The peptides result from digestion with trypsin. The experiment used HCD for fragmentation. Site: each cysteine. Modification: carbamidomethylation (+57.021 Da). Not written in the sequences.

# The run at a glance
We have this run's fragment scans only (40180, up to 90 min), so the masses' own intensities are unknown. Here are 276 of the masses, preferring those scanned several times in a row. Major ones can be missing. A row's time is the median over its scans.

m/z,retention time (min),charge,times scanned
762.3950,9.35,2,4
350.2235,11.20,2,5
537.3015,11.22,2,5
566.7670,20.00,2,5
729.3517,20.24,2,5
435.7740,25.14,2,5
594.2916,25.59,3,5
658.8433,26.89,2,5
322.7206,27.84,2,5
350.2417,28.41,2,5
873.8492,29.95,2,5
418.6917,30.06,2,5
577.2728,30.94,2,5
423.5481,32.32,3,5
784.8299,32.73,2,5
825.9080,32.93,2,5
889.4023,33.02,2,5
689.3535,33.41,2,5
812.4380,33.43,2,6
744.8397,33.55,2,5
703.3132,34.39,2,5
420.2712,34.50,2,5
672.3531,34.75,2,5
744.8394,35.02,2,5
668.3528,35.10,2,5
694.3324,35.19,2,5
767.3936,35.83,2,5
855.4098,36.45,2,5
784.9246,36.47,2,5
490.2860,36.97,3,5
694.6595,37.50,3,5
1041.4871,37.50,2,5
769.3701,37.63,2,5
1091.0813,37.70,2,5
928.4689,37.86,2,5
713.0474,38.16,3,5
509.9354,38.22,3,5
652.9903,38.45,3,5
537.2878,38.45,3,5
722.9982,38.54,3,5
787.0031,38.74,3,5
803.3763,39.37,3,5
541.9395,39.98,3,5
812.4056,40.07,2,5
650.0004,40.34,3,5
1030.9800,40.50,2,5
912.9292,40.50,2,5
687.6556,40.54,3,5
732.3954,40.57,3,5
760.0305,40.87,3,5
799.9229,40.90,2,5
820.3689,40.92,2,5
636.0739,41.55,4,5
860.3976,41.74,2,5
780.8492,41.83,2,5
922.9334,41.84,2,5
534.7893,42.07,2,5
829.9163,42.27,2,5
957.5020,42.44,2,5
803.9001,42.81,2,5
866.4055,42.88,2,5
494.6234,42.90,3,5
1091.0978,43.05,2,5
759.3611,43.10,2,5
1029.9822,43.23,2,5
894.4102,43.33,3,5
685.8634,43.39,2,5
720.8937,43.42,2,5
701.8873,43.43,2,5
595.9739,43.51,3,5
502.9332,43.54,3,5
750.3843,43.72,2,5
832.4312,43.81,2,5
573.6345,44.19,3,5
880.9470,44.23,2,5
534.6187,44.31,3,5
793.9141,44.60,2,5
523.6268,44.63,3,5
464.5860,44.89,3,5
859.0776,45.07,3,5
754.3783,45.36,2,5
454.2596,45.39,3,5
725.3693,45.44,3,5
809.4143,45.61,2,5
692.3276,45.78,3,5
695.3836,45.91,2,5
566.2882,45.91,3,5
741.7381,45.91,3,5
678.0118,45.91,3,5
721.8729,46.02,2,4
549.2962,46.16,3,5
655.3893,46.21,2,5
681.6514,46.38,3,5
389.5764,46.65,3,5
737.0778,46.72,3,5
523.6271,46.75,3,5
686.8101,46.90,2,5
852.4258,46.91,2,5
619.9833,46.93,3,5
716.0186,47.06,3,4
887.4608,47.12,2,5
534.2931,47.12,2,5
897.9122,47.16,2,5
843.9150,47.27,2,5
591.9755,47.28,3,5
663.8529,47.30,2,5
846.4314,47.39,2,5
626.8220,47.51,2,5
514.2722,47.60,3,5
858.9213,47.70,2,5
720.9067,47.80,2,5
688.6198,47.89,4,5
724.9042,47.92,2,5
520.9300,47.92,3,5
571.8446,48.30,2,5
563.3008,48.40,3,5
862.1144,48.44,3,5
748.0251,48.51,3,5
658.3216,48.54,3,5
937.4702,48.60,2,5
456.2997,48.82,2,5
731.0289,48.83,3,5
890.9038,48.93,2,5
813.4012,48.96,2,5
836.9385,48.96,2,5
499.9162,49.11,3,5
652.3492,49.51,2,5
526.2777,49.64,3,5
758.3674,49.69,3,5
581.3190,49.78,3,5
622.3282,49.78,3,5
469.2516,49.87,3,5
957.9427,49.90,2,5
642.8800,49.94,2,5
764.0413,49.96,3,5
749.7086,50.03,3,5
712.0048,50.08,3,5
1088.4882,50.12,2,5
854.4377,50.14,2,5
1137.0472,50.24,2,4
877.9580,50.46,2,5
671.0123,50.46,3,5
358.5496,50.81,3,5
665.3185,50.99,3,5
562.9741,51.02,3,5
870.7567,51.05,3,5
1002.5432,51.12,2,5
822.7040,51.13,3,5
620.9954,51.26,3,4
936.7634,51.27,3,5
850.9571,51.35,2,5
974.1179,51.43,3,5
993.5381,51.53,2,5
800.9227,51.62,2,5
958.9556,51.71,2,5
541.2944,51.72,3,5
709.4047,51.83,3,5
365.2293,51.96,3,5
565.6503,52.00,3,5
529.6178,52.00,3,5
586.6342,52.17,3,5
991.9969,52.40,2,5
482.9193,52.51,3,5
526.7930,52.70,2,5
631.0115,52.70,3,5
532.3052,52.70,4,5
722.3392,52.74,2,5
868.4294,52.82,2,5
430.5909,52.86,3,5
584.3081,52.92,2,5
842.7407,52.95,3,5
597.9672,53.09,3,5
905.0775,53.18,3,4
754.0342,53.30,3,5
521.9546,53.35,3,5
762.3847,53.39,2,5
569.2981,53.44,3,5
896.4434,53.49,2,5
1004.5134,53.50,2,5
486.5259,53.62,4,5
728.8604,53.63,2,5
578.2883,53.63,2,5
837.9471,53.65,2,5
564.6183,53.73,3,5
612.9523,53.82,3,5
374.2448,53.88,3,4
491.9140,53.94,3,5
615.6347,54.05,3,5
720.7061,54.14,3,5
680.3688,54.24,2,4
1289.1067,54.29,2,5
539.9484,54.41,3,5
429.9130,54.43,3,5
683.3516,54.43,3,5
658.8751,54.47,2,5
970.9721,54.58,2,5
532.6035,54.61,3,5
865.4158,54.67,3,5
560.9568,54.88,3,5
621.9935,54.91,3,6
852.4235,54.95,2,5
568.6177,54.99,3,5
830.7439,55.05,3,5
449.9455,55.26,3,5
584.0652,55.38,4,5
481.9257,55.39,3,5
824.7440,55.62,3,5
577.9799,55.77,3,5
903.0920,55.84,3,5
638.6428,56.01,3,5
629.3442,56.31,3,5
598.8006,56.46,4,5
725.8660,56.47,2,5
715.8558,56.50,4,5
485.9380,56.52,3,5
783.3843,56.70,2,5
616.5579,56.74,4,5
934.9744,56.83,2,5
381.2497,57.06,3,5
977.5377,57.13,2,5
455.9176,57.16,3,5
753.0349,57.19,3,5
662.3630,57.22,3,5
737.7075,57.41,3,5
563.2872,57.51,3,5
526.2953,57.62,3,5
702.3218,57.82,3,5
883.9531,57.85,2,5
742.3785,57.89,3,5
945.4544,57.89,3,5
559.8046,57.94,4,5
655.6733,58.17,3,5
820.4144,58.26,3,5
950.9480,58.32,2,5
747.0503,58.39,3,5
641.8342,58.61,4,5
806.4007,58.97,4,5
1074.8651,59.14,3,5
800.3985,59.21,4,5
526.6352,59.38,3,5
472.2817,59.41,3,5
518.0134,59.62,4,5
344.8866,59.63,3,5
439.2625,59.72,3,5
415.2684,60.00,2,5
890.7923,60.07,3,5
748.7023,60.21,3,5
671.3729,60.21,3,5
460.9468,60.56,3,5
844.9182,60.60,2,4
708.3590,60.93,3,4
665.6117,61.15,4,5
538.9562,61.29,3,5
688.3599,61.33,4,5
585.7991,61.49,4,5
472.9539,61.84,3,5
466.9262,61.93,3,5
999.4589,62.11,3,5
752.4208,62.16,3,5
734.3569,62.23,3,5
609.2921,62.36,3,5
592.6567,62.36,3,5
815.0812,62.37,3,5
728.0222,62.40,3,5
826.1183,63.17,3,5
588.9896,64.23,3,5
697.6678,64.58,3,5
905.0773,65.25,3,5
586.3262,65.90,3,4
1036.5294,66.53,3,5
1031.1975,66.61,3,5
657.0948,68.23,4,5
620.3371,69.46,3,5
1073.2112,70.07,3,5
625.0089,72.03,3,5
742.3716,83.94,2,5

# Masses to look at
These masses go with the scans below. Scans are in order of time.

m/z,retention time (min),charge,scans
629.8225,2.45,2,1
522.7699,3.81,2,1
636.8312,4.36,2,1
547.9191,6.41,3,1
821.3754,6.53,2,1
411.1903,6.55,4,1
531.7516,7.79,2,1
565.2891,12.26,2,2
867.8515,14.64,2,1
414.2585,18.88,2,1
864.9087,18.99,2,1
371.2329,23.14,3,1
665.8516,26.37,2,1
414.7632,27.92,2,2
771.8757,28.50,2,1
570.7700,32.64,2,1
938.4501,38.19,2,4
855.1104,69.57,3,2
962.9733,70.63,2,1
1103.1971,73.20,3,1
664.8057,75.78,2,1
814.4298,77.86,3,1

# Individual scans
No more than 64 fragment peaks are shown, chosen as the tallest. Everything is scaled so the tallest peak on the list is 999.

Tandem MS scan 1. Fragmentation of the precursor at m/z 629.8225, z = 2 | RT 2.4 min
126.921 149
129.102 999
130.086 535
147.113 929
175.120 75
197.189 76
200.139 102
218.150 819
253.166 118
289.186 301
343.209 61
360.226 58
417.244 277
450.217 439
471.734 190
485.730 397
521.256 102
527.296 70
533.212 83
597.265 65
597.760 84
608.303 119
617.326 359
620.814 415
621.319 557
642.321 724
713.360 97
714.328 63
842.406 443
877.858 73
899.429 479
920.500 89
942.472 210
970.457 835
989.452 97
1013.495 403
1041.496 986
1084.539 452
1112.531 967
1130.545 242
Peak identities: y1 = 147.113 | y2 = 218.150 | y3 = 289.186 | y4 = 360.226 | y5 = 417.244 | y7 = 617.326 | y10 = 989.452 | b4 = 527.296 | b5 = 642.321 | b6 = 713.360 | b7 = 842.406 | b8 = 899.429 | b8²⁺ = 450.217 | b9 = 970.457 | b9²⁺ = 485.730 | b10 = 1041.496 | b10²⁺ = 521.256 | b11 = 1112.531 | y1-H2O = 129.102 | y1-NH3 = 130.086 | y2-H2O = 200.139 | b2-NH3 = 253.166 | a10 = 1013.495 | a11 = 1084.539 | prec-H2O²⁺ = 620.814 | prec-NH3²⁺ = 621.319
Interpretation: LRQEDAEGAAAK, probability 0.99

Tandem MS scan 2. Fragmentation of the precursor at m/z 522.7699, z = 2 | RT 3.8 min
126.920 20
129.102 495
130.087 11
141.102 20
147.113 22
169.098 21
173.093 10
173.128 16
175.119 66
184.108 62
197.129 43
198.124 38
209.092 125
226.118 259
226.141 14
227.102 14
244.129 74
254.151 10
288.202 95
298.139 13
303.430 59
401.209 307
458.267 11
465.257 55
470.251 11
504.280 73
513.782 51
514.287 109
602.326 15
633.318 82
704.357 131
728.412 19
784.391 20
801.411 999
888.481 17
Peak identities: y1 = 175.119 | y2 = 288.202 | y4 = 504.280 | y5 = 633.318 | y6 = 704.357 | y7 = 801.411 | y7²⁺ = 401.209 | y8²⁺ = 465.257 | b2 = 244.129 | y7-NH3 = 784.391 | b2-H2O = 226.118 | b2-NH3 = 227.102 | internal PA-CO = 141.102 | internal PA = 169.098 | internal PAE = 298.139
Interpretation: DKPAESEIR, probability 0.98

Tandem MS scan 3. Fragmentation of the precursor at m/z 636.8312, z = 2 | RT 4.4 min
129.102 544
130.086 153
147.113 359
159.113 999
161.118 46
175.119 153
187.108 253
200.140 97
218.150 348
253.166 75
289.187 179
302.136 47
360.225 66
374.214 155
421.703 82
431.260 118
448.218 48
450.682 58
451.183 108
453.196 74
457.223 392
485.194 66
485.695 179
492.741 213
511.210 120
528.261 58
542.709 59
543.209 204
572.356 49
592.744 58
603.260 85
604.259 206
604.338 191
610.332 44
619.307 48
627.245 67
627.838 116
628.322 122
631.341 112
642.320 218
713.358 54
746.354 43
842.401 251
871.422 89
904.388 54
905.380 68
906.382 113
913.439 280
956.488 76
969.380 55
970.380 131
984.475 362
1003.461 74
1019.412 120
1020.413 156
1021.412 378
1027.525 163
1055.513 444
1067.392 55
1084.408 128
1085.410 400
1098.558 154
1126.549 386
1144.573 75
Peak identities: no ion series assigned
Interpretation: none found

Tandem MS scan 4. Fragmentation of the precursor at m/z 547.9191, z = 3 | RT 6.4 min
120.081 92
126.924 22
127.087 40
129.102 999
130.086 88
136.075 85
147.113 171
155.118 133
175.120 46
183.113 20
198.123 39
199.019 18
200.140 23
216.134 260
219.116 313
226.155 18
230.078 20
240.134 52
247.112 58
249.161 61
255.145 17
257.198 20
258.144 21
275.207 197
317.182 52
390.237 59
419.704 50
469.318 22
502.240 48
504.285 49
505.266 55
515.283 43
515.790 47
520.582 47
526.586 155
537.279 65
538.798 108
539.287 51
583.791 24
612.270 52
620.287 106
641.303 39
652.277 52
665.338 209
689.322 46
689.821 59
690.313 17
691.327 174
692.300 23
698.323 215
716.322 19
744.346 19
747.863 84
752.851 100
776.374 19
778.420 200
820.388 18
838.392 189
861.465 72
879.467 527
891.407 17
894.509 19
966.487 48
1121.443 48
Peak identities: y1 = 147.113 | y2 = 275.207 | y3 = 390.237 | y4 = 505.266 | y5 = 620.287 | y6 = 691.327 | y7 = 838.392 | y7²⁺ = 419.704 | y8 = 966.487 | y10²⁺ = 583.791 | y11²⁺ = 641.303 | y12²⁺ = 698.323 | y13²⁺ = 747.863 | b2 = 247.112 | y1-H2O = 129.102 | y1-NH3 = 130.086 | y2-H2O = 257.198 | y7-H2O = 820.388 | y12-H2O²⁺ = 689.322 | y12-NH3²⁺ = 689.821 | b2-CH4SO = 183.113 | a2 = 219.116 | prec-CH4SO³⁺ = 526.586 | imm(F) = 120.081
Interpretation: M(+15.99)VNDAEKFADDDKK, probability 0.99

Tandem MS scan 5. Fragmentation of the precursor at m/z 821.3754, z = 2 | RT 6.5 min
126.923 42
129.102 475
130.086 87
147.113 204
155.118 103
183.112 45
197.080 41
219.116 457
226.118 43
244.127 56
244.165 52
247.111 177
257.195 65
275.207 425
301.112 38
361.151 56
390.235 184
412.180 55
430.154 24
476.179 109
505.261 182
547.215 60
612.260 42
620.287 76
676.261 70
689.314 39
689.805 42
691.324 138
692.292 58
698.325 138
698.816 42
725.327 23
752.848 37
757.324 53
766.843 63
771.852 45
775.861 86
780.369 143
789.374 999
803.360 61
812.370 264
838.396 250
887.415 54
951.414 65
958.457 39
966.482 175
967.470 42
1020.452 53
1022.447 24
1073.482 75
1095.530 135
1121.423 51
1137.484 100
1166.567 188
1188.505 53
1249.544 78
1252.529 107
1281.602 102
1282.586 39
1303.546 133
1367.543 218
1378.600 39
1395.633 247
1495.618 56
The same neutral mass as scan 4, in a different charge state and at about the same time. Recurring here: that scan's y2, y3, y4, y5, y6, y7, y8 and y12²⁺.
Peak identities: y1 = 147.113 | y2 = 275.207 | y3 = 390.235 | y4 = 505.261 | y5 = 620.287 | y6 = 691.324 | y7 = 838.396 | y8 = 966.482 | y9 = 1095.530 | y10 = 1166.567 | y11 = 1281.602 | y12 = 1395.633 | y12²⁺ = 698.325 | b2 = 247.111 | b3 = 361.151 | b4 = 476.179 | b5 = 547.215 | b6 = 676.261 | b8 = 951.414 | b9 = 1022.447 | b10 = 1137.484 | b11 = 1252.529 | b12 = 1367.543 | b13 = 1495.618 | y1-H2O = 129.102 | y1-NH3 = 130.086 | y2-H2O = 257.195 | y12-NH3 = 1378.600 | y12-H2O²⁺ = 689.314 | y12-NH3²⁺ = 689.805 | b2-CH4SO = 183.112 | b4-CH4SO = 412.180 | b6-CH4SO = 612.260 | b9-CH4SO = 958.457 | b10-CH4SO = 1073.482 | b12-CH4SO = 1303.546 | a2 = 219.116 | prec-CH4SO²⁺ = 789.374 | prec-H2O²⁺ = 812.370 | internal DK = 244.127 | internal NDA = 301.112 | internal NDAE = 430.154
Interpretation: M(+15.99)VNDAEKFADDDKK, probability 0.99

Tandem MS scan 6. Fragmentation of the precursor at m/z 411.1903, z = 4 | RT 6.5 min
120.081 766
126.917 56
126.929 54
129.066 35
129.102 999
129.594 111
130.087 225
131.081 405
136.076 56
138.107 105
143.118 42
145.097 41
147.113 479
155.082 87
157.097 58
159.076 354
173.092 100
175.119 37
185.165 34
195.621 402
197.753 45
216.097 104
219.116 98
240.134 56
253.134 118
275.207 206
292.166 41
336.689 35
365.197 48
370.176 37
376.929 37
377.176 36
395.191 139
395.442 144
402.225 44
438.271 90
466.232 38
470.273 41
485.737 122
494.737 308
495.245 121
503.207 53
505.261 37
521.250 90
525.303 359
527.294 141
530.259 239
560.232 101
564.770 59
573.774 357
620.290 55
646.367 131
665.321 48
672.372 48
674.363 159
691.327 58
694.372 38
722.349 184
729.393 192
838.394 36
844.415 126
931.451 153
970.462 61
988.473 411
Same neutral mass as scan 4, in a different charge state and at about the same time. Shared peaks include scan 4's y1, y2, y4, y5, y6 and y7.
Peak identities: y1 = 147.113 | y2 = 275.207 | y2²⁺ = 138.107 | y3²⁺ = 195.621 | y4 = 505.261 | y4²⁺ = 253.134 | y5 = 620.290 | y6 = 691.327 | y7 = 838.394 | y1-H2O = 129.102 | y1-NH3 = 130.087 | y2-NH3²⁺ = 129.594 | a2 = 219.116 | prec-CH4SO⁴⁺ = 395.191 | imm(F) = 120.081 | prec-CH4SO⁴⁺+i = 395.442
Interpretation: M(+15.99)VNDAEKFADDDKK, probability 0.99

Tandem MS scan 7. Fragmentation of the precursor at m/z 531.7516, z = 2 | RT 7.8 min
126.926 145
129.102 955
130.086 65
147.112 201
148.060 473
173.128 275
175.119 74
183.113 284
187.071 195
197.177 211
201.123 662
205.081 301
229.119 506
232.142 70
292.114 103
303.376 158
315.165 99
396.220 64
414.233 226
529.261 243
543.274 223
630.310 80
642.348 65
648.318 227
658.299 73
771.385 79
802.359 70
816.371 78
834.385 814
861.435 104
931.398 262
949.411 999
Peak identities: y1 = 148.060 | y2 = 205.081 | y3 = 292.114 | y6 = 648.318 | y8 = 834.385 | y9 = 949.411 | b2 = 229.119 | b5 = 543.274 | b6 = 642.348 | b7 = 771.385 | y2-H2O = 187.071 | y6-H2O = 630.310 | y8-H2O = 816.371 | y9-H2O = 931.398 | a2 = 201.123 | internal GEK = 315.165 | internal GEKV = 414.233
Interpretation: IDGEKVESGE, probability 0.99

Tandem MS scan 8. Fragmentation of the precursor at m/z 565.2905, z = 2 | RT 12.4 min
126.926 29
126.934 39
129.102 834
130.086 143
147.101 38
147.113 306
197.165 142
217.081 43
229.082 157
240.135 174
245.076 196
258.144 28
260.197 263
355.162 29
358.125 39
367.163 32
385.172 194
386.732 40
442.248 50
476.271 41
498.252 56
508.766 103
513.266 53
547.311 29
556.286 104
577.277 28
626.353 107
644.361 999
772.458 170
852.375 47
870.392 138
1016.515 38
Peak identities: y1 = 147.113 | y2 = 260.197 | y4 = 476.271 | y5 = 547.311 | y6 = 644.361 | y7 = 772.458 | y7²⁺ = 386.732 | y9²⁺ = 508.766 | b2 = 229.082 | b3 = 358.125 | b8 = 870.392 | y1-H2O = 129.102 | y1-NH3 = 130.086 | y6-H2O = 626.353 | y8-H2O²⁺ = 442.248 | b8-H2O = 852.375 | prec-H2O²⁺ = 556.286 | internal SE = 217.081 | internal EK-H2O = 240.135 | internal DE = 245.076 | internal EK = 258.144 | internal PASE = 385.172 | internal PASEI = 498.252
Interpretation: (+42.01)-ADEKPASEIK, probability 0.99

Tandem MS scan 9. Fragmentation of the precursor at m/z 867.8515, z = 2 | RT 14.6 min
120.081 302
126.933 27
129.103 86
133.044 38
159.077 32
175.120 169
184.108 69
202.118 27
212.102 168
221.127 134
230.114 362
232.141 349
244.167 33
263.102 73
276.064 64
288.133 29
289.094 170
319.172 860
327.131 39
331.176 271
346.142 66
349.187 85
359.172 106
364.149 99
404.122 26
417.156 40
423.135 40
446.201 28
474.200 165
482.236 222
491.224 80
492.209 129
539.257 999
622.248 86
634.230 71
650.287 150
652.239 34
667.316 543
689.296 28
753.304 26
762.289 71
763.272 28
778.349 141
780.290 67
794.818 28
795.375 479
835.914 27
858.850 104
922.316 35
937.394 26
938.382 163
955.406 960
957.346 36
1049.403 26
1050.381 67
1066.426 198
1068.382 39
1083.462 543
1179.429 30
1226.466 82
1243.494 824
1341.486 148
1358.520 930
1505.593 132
Peak identities: y1 = 175.120 | y2 = 232.141 | y3 = 319.172 | y4 = 482.236 | y5 = 539.257 | y6 = 667.316 | y7 = 795.375 | y8 = 955.406 | y9 = 1083.462 | y10 = 1243.494 | y10²⁺ = 622.248 | y11 = 1358.520 | y12 = 1505.593 | y12²⁺ = 753.304 | b3 = 230.114 | b5 = 492.209 | b6 = 652.239 | b9 = 1068.382 | y6-NH3 = 650.287 | y7-NH3 = 778.349 | y8-H2O = 937.394 | y8-NH3 = 938.382 | y10-NH3 = 1226.466 | y11-NH3 = 1341.486 | y13-H2O²⁺ = 794.818 | b3-H2O = 212.102 | b4-H2O = 359.172 | b5-H2O = 474.200 | b6-H2O = 634.230 | b7-H2O = 762.289 | b7-NH3 = 763.272 | b8-H2O = 922.316 | b9-H2O = 1050.381 | b10-NH3 = 1179.429 | a3 = 202.118 | prec-H2O²⁺ = 858.850 | internal GT = 159.077 | internal FD = 263.102 | internal DC = 276.064 | internal CQ = 289.094 | internal TFD-H2O = 346.142 | internal TFD = 364.149 | internal DCQ = 404.122 | internal QCQ = 417.156 | internal FDC = 423.135 | imm(F) = 120.081 | imm(C(cam)) = 133.044
Interpretation: AGTFDCQCQQGYSGR, probability 0.99

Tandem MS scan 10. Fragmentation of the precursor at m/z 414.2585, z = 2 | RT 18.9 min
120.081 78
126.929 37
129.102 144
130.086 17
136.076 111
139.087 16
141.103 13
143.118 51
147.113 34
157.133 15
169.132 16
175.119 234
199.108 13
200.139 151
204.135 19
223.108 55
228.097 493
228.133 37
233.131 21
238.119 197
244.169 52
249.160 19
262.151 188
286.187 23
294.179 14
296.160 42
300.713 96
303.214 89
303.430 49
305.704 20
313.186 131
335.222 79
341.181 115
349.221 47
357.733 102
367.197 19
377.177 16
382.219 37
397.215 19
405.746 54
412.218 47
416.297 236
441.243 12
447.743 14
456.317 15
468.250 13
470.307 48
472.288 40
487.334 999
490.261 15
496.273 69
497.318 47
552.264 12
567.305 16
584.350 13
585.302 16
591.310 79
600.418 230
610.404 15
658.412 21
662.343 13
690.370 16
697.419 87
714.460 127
Peak identities: y1 = 175.119 | y2 = 303.214 | y3 = 416.297 | y4 = 487.334 | y4²⁺ = 244.169 | y5 = 600.418 | y5²⁺ = 300.713 | y6 = 714.460 | y6²⁺ = 357.733 | b2 = 228.097 | b3 = 341.181 | b4 = 412.218 | y2-NH3 = 286.187 | y4-NH3 = 470.307 | y6-NH3²⁺ = 349.221 | a3 = 313.186 | prec-NH3²⁺ = 405.746 | internal NI-CO = 200.139 | internal NI = 228.133
Interpretation: (+42.01)-ANIAIKR, probability 0.50; alternatively (+42.01)-ANLALKR, probability 0.50
These differ only by I and L, which have the same mass.

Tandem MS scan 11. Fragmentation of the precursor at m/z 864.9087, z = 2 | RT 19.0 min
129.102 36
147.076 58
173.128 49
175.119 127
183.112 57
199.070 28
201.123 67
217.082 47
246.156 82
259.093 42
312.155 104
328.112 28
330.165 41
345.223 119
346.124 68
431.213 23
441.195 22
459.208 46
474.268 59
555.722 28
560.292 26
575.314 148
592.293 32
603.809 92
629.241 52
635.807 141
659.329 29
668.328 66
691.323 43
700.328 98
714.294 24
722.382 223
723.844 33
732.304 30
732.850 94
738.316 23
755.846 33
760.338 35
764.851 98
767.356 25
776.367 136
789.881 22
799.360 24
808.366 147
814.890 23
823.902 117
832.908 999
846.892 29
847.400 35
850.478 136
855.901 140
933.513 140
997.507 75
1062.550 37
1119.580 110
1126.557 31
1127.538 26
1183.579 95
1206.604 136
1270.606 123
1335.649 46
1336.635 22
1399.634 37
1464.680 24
Peak identities: y1 = 175.119 | y2 = 246.156 | y3 = 345.223 | y4 = 474.268 | y5 = 575.314 | y6 = 722.382 | y7 = 850.478 | y8 = 997.507 | y9 = 1126.557 | y10 = 1183.579 | y10²⁺ = 592.293 | y11 = 1270.606 | y11²⁺ = 635.807 | y12²⁺ = 700.328 | y13²⁺ = 764.851 | y14²⁺ = 808.366 | b2 = 201.123 | b3 = 330.165 | b4 = 459.208 | b7 = 732.304 | y8-CH4SO = 933.513 | y9-CH4SO = 1062.550 | y10-CH4SO = 1119.580 | y10-CH4SO²⁺ = 560.292 | y11-CH4SO = 1206.604 | y11-CH4SO²⁺ = 603.809 | y12-CH4SO = 1335.649 | y12-CH4SO²⁺ = 668.328 | y12-H2O²⁺ = 691.323 | y13-CH4SO²⁺ = 732.850 | y13-H2O²⁺ = 755.846 | y14-CH4SO²⁺ = 776.367 | y14-H2O²⁺ = 799.360 | b2-H2O = 183.112 | b3-H2O = 312.155 | b4-H2O = 441.195 | b7-H2O = 714.294 | a2 = 173.128 | a4 = 431.213 | prec-CH4SO²⁺ = 832.908 | prec-H2O²⁺ = 855.901 | internal SE-H2O = 199.070 | internal SE = 217.082 | internal EE = 259.093 | internal SEE-H2O = 328.112 | internal SEE = 346.124
Interpretation: LSEESGEM(+15.99)KFTEVAR, probability 0.99

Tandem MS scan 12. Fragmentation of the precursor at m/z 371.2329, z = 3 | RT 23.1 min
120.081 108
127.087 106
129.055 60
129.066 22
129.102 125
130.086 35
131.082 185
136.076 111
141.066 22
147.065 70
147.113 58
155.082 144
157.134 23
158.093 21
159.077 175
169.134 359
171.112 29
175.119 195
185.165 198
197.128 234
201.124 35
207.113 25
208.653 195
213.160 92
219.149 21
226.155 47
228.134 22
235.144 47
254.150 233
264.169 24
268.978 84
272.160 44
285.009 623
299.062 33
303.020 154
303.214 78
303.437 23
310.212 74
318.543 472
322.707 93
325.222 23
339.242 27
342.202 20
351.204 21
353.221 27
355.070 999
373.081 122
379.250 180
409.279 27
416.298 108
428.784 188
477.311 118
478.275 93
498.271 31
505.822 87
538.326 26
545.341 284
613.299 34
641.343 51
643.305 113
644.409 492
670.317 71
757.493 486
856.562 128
Peak identities: y1 = 175.119 | y2 = 303.214 | y3 = 416.298 | y3²⁺ = 208.653 | y4 = 545.341 | y5 = 644.409 | y5²⁺ = 322.707 | y6 = 757.493 | y6²⁺ = 379.250 | y7 = 856.562 | y7²⁺ = 428.784 | y8²⁺ = 477.311 | y8³⁺ = 318.543 | y9²⁺ = 505.822 | b2 = 159.077 | y1-NH3 = 158.093 | y4-H2O²⁺ = 264.169 | b2-H2O = 141.066 | a2 = 131.082 | a3 = 228.134 | internal GPV = 254.150 | internal PVI = 310.212 | internal IVE = 342.202 | internal PVIV = 409.279 | internal PVIVE = 538.326
Interpretation: TGPVIVELKR, probability 0.99

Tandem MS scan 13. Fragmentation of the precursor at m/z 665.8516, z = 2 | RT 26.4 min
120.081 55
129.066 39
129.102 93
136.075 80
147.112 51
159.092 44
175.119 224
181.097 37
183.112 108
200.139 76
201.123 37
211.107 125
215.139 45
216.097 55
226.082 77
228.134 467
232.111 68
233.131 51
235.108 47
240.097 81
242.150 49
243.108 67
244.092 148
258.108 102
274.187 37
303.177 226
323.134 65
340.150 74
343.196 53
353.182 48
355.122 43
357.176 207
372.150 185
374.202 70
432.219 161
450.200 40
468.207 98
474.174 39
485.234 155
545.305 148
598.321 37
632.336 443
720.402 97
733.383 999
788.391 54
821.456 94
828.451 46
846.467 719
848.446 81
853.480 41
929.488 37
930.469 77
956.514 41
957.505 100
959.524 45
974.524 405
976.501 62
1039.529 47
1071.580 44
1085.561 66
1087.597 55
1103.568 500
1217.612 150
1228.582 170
Peak identities: y1 = 175.119 | y2 = 303.177 | y3 = 432.219 | y4 = 545.305 | y5 = 632.336 | y6 = 733.383 | y7 = 846.467 | y8 = 974.524 | y9 = 1103.568 | y10 = 1217.612 | b2 = 228.134 | b3 = 357.176 | b4 = 485.234 | b5 = 598.321 | y7-H2O = 828.451 | y8-H2O = 956.514 | y8-NH3 = 957.505 | y9-H2O = 1085.561 | b2-NH3 = 211.107 | b3-NH3 = 340.150 | b4-NH3 = 468.207 | a2 = 200.139 | internal SL-H2O = 183.112 | internal SL = 201.123 | internal LT = 215.139 | internal NE-CO = 216.097 | internal NE-H2O = 226.082 | internal EQ-H2O = 240.097 | internal QL = 242.150 | internal NE = 244.092 | internal EQ = 258.108 | internal QLT = 343.196 | internal NEQ = 372.150
Interpretation: INEQLTSLEQR, probability 0.99

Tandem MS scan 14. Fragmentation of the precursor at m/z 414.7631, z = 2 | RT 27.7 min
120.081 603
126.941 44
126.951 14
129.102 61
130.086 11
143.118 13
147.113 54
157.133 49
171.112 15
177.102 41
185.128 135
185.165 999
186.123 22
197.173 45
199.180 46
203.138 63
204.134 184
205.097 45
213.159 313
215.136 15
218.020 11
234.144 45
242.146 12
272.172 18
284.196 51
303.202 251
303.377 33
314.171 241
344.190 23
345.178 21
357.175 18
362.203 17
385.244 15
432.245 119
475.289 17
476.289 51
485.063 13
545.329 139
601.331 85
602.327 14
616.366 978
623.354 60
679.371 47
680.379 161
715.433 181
Peak identities: y1 = 147.113 | y2 = 204.134 | y3 = 303.202 | y4 = 432.245 | y5 = 545.329 | y6 = 616.366 | y7 = 715.433 | b2 = 213.159 | b3 = 284.196 | y1-H2O = 129.102 | y1-NH3 = 130.086 | y2-H2O = 186.123 | a2 = 185.165 | internal VA-CO = 143.118 | internal AL-CO = 157.133 | internal VA = 171.112 | internal AL = 185.128 | internal ALE = 314.171
Interpretation: LVALEVGK, probability 0.99

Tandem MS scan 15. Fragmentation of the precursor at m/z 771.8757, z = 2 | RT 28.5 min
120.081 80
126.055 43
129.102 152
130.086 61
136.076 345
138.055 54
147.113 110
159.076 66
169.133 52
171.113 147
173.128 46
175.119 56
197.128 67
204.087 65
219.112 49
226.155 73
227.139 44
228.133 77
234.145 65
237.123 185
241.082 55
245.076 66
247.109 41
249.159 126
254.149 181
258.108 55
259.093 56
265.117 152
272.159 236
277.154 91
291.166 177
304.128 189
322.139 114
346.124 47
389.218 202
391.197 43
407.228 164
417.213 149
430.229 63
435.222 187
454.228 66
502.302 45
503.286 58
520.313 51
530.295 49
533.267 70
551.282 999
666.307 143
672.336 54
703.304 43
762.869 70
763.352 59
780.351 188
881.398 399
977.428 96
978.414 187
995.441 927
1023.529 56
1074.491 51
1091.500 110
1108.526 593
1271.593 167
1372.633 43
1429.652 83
Peak identities: y1 = 147.113 | y2 = 234.145 | y3 = 291.166 | y4 = 454.228 | y5 = 551.282 | y6 = 666.307 | y7 = 780.351 | y8 = 881.398 | y9 = 995.441 | y10 = 1108.526 | y11 = 1271.593 | y12 = 1372.633 | y13 = 1429.652 | b2 = 171.113 | b3 = 272.159 | b4 = 435.222 | y1-H2O = 129.102 | y1-NH3 = 130.086 | y5-H2O = 533.267 | y9-H2O = 977.428 | y9-NH3 = 978.414 | y10-NH3 = 1091.500 | b3-H2O = 254.149 | b4-H2O = 417.213 | b5-H2O = 530.295 | a4 = 407.228 | prec-H2O²⁺ = 762.869 | internal GT = 159.076 | internal LN = 228.133 | internal TY-CO = 237.123 | internal TY-H2O = 247.109 | internal YL-CO = 249.159 | internal TY = 265.117 | internal YL = 277.154 | internal GTY-H2O = 304.128 | internal GTY = 322.139 | internal YLN = 391.197 | imm(Y) = 136.076
Interpretation: IGTYLNTNDPYGSK, probability 0.99

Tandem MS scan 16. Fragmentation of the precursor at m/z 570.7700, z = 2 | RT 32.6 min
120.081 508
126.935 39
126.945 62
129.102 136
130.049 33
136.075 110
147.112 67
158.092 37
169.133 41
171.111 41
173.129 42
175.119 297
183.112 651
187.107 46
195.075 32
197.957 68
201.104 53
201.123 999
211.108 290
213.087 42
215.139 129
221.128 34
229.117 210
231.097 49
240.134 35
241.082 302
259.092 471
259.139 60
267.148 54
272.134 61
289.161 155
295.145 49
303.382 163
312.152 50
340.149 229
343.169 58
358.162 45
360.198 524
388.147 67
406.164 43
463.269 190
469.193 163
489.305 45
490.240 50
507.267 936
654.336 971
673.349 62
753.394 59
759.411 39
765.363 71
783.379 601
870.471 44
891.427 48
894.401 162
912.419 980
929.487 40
Peak identities: y1 = 175.119 | y2 = 289.161 | y3 = 360.198 | y4 = 507.267 | y5 = 654.336 | y6 = 783.379 | y7 = 912.419 | b2 = 229.117 | b3 = 358.162 | y1-NH3 = 158.092 | y2-NH3 = 272.134 | y3-NH3 = 343.169 | y4-NH3 = 490.240 | y6-H2O = 765.363 | y7-H2O = 894.401 | b2-H2O = 211.108 | b3-H2O = 340.149 | b4-H2O = 469.193 | a2 = 201.123 | internal EE-CO = 231.097 | internal EE-H2O = 241.082 | internal EE = 259.092 | internal FF-CO = 267.148 | internal FF = 295.145 | imm(F) = 120.081
Interpretation: EVEEFFANR, probability 0.99

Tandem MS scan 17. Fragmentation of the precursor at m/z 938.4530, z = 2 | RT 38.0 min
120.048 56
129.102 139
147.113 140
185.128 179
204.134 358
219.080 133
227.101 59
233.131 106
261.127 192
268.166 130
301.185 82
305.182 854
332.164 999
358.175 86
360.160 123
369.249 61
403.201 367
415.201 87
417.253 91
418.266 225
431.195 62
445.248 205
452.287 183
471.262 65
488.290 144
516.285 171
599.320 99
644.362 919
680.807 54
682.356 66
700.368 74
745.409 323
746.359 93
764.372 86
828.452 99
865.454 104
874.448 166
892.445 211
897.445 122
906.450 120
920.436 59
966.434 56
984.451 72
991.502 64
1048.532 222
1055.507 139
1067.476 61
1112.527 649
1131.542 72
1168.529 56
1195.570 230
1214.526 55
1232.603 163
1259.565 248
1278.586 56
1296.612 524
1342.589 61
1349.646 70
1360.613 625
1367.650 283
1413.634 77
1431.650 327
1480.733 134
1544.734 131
Peak identities: y1 = 147.113 | y2 = 204.134 | y3 = 305.182 | y4 = 418.266 | y6 = 644.362 | y7 = 745.409 | y11 = 1259.565 | y12 = 1360.613 | y12²⁺ = 680.807 | y13 = 1431.650 | y14 = 1544.734 | b2 = 185.128 | b3 = 332.164 | b4 = 445.248 | b5 = 516.285 | y1-H2O = 129.102 | y13-H2O = 1413.634 | b3-CH4SO = 268.166 | b5-CH4SO = 452.287 | b6-H2O = 599.320 | b11-H2O = 1214.526 | a4 = 417.253 | a5 = 488.290 | prec-CH4SO²⁺ = 906.450 | internal AM(+15.99) = 219.080 | internal PE = 227.101 | internal M(+15.99)L-CO = 233.131 | internal M(+15.99)L = 261.127 | internal AM(+15.99)LA = 403.201
Interpretation: IAM(+15.99)LATM(+31.99)GYMTPEITGK, probability 0.45; alternatively IAM(+15.99)LATMGYM(+31.99)TPEITGK, probability 0.45
The doubt is over which residue is modified.

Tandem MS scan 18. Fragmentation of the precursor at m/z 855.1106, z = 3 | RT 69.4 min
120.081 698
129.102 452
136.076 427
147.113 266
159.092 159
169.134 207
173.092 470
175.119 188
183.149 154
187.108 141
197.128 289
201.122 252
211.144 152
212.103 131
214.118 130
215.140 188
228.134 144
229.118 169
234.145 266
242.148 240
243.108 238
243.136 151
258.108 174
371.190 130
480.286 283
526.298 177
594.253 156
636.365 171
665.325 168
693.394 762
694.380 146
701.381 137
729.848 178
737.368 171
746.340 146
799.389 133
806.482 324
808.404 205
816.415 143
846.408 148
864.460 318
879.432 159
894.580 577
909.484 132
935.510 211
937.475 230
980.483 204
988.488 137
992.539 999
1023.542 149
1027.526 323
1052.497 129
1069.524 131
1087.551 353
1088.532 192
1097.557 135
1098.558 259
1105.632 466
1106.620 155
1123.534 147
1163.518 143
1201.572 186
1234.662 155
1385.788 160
Peak identities: y1 = 147.113 | y2 = 234.145 | y4 = 480.286 | y6 = 636.365 | y7 = 693.394 | y8 = 806.482 | y9 = 935.510 | y10 = 992.539 | y11 = 1105.632 | y12 = 1234.662 | y17²⁺ = 909.484 | y19²⁺ = 1023.542 | b3 = 242.148 | b4 = 371.190 | b7 = 746.340 | b9 = 988.488 | b10 = 1087.551 | b11 = 1201.572 | b12²⁺ = 665.325 | b13²⁺ = 729.848 | b16²⁺ = 879.432 | y1-H2O = 129.102 | y20-NH3²⁺ = 1088.532 | b10-H2O = 1069.524 | internal VS = 187.108 | internal EV-CO = 201.122 | internal VN = 214.118 | internal IE-CO = 215.140 | internal IGG = 228.134 | internal EV = 229.118 | internal NQ = 243.108 | internal IE = 243.136 | internal QE = 258.108 | imm(F) = 120.081
Interpretation: GAIEM(+15.99)EVNKVNQELGEIGGVFVSK, probability 0.99

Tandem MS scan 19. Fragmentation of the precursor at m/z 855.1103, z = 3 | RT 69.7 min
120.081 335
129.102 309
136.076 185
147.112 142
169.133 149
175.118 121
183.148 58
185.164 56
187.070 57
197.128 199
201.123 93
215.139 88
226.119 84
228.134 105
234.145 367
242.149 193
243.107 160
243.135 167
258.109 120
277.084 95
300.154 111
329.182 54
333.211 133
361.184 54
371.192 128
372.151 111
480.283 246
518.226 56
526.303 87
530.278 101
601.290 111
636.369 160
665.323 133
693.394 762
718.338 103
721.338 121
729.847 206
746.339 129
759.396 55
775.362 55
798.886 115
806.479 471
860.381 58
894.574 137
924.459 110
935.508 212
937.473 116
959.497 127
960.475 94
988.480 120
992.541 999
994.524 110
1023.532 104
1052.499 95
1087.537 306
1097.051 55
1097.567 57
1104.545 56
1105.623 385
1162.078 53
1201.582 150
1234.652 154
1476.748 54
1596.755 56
Same precursor as scan 18 and at about the same time. Shared peaks include that scan's y6, y7, y8, y9, y10, y11, y12 and y19²⁺.
Peak identities: y1 = 147.112 | y2 = 234.145 | y3 = 333.211 | y4 = 480.283 | y6 = 636.369 | y7 = 693.394 | y8 = 806.479 | y9 = 935.508 | y10 = 992.541 | y11 = 1105.623 | y12 = 1234.652 | y14 = 1476.748 | y19²⁺ = 1023.532 | y20²⁺ = 1097.051 | b3 = 242.149 | b4 = 371.192 | b5 = 518.226 | b7 = 746.339 | b8 = 860.381 | b9 = 988.480 | b10 = 1087.537 | b11 = 1201.582 | b11²⁺ = 601.290 | b12²⁺ = 665.323 | b13²⁺ = 729.847 | y1-H2O = 129.102 | b13-NH3²⁺ = 721.338 | a7 = 718.338 | a9 = 960.475 | internal GE = 187.070 | internal IE-CO = 215.139 | internal IGG = 228.134 | internal NQ = 243.107 | internal IE = 243.135 | internal QE = 258.109 | internal EM(+15.99) = 277.084 | internal ELG = 300.154 | internal GGVF = 361.184 | internal NQE = 372.151 | imm(F) = 120.081
Interpretation: GAIEM(+15.99)EVNKVNQELGEIGGVFVSK, probability 0.99

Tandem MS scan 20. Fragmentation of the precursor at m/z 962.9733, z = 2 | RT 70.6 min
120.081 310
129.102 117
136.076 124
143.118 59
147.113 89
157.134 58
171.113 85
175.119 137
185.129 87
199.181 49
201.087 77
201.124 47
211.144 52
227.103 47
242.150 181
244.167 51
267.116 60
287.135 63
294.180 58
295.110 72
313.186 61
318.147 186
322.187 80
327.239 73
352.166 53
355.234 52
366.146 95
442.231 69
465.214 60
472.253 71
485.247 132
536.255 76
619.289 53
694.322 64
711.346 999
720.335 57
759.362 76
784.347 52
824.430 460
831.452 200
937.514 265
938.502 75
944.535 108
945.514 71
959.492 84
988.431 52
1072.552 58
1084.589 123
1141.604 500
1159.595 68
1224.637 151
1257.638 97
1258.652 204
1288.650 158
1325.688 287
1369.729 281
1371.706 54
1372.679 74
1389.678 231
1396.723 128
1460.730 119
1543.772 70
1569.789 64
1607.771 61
Peak identities: y1 = 175.119 | y2 = 322.187 | y3 = 485.247 | y5 = 711.346 | y6 = 824.430 | y7 = 937.514 | y8 = 1084.589 | y9 = 1141.604 | y10 = 1288.650 | y11 = 1389.678 | y12 = 1460.730 | y13 = 1607.771 | b2 = 171.113 | b3 = 318.147 | b4 = 465.214 | b5 = 536.255 | b7 = 784.347 | b9 = 988.431 | y5-NH3 = 694.322 | y10-CH4SO = 1224.637 | y11-CH4SO = 1325.688 | y11-NH3 = 1372.679 | y12-CH4SO = 1396.723 | b5-CH4SO = 472.253 | b6-H2O = 619.289 | b7-CH4SO = 720.335 | a2 = 143.118 | internal LP = 211.144 | internal PE = 227.103 | internal M(+15.99)F-CO = 267.116 | internal M(+15.99)F = 295.110 | internal AM(+15.99)F = 366.146 | imm(F) = 120.081 | imm(Y) = 136.076
Interpretation: VAM(+15.99)FATM(+15.99)GFILPEYFR, probability 0.99

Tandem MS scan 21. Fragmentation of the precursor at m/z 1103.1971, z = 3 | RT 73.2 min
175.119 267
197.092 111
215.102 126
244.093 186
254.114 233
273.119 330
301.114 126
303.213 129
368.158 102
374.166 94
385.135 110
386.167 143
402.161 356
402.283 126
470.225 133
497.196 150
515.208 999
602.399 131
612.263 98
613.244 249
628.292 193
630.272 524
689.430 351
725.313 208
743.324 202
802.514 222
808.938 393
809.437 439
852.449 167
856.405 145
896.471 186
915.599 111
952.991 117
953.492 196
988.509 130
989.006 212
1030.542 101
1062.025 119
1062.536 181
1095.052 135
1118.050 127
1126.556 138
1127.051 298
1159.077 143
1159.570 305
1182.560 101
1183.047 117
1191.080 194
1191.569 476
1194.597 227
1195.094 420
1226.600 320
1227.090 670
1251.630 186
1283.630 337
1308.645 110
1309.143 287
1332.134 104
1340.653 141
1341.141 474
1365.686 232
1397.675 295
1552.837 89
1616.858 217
Peak identities: y1 = 175.119 | y2 = 303.213 | y3 = 402.283 | y5 = 602.399 | y6 = 689.430 | y7 = 802.514 | y8 = 915.599 | y14 = 1616.858 | y14²⁺ = 808.938 | y15²⁺ = 852.449 | y17²⁺ = 952.991 | y18²⁺ = 988.509 | y19²⁺ = 1062.025 | y20²⁺ = 1126.556 | y21²⁺ = 1191.080 | y22²⁺ = 1226.600 | y24²⁺ = 1340.653 | b2 = 215.102 | b4 = 386.167 | b5 = 515.208 | b6 = 628.292 | b7 = 743.324 | b8 = 856.405 | y20-NH3²⁺ = 1118.050 | y21-CH4SO²⁺ = 1159.077 | y21-NH3²⁺ = 1182.560 | y22-CH4SO²⁺ = 1194.597 | y24-CH4SO²⁺ = 1308.645 | y24-NH3²⁺ = 1332.134 | b2-H2O = 197.092 | b3-H2O = 254.114 | b4-H2O = 368.158 | b5-H2O = 497.196 | b7-H2O = 725.313 | internal NE = 244.093 | internal TGN = 273.119 | internal GNE = 301.114 | internal TGNE = 402.161 | y14²⁺+i = 809.437 | y17²⁺+i = 953.492 | y18²⁺+i = 989.006 | y19²⁺+i = 1062.536 | y20²⁺+i = 1127.051 | y21-CH4SO²⁺+i = 1159.570 | y22-CH4SO²⁺+i = 1195.094 | y24-CH4SO²⁺+i = 1309.143
Interpretation: (+42.01)-ATGNELDLAEEM(+15.99)ANSSPEQAM(+15.99)ELLSSIVKR, probability 0.99

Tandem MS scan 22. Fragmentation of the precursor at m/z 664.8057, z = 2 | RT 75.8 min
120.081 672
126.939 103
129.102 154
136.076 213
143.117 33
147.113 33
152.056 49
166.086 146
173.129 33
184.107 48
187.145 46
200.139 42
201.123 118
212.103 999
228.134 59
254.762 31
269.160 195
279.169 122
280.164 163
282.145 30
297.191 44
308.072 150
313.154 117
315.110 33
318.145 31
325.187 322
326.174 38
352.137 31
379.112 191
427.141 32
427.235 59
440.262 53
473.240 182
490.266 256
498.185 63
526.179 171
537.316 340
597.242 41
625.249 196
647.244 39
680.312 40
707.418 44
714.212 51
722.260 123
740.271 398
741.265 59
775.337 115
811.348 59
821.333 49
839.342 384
Peak identities: y1 = 166.086 | y2 = 279.169 | y4 = 490.266 | b2 = 308.072 | b3 = 379.112 | b4 = 526.179 | b5 = 625.249 | b6 = 740.271 | b7 = 839.342 | y4-NH3 = 473.240 | b3-CH4SO = 315.110 | b6-H2O = 722.260 | b7-H2O = 821.333 | a4 = 498.185 | a7 = 811.348 | internal PN-CO = 184.107 | internal NL-CO = 200.139 | internal PN = 212.103 | internal NL = 228.134 | internal PNL = 325.187 | imm(F) = 120.081
Interpretation: CM(+15.99)AFVDVPNLF, probability 0.99

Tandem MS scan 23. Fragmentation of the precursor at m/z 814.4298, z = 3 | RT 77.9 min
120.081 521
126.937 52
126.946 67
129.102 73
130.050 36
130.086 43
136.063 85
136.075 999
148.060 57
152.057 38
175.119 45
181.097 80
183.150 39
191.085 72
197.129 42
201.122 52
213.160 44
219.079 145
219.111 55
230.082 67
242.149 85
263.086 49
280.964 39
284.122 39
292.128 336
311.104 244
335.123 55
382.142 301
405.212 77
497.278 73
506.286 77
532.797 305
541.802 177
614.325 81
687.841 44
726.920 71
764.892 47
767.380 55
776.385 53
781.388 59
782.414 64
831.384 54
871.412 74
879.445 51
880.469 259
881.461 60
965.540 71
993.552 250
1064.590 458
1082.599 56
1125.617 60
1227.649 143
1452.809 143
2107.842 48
Peak identities: no ion series assigned
Interpretation: none found

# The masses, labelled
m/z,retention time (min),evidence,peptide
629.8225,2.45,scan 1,LRQEDAEGAAAK
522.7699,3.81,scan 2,DKPAESEIR
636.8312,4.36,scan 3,unassigned
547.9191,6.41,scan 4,M(+15.99)VNDAEKFADDDKK
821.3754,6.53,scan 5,M(+15.99)VNDAEKFADDDKK
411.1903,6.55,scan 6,M(+15.99)VNDAEKFADDDKK
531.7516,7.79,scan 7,IDGEKVESGE
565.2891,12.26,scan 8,(+42.01)-ADEKPASEIK
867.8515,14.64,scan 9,AGTFDCQCQQGYSGR
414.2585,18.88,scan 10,(+42.01)-ANIAIKR (I or L uncertain)
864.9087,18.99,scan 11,LSEESGEM(+15.99)KFTEVAR
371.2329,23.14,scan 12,TGPVIVELKR
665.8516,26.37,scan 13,INEQLTSLEQR
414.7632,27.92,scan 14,LVALEVGK
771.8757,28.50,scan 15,IGTYLNTNDPYGSK
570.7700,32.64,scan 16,EVEEFFANR
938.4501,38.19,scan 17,IAM(+15.99)LATM(+31.99)GYMTPEITGK (site uncertain)
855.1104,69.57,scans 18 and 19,GAIEM(+15.99)EVNKVNQELGEIGGVFVSK
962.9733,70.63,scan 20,VAM(+15.99)FATM(+15.99)GFILPEYFR
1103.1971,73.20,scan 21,(+42.01)-ATGNELDLAEEM(+15.99)ANSSPEQAM(+15.99)ELLSSIVKR
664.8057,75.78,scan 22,CM(+15.99)AFVDVPNLF
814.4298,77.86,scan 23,unassigned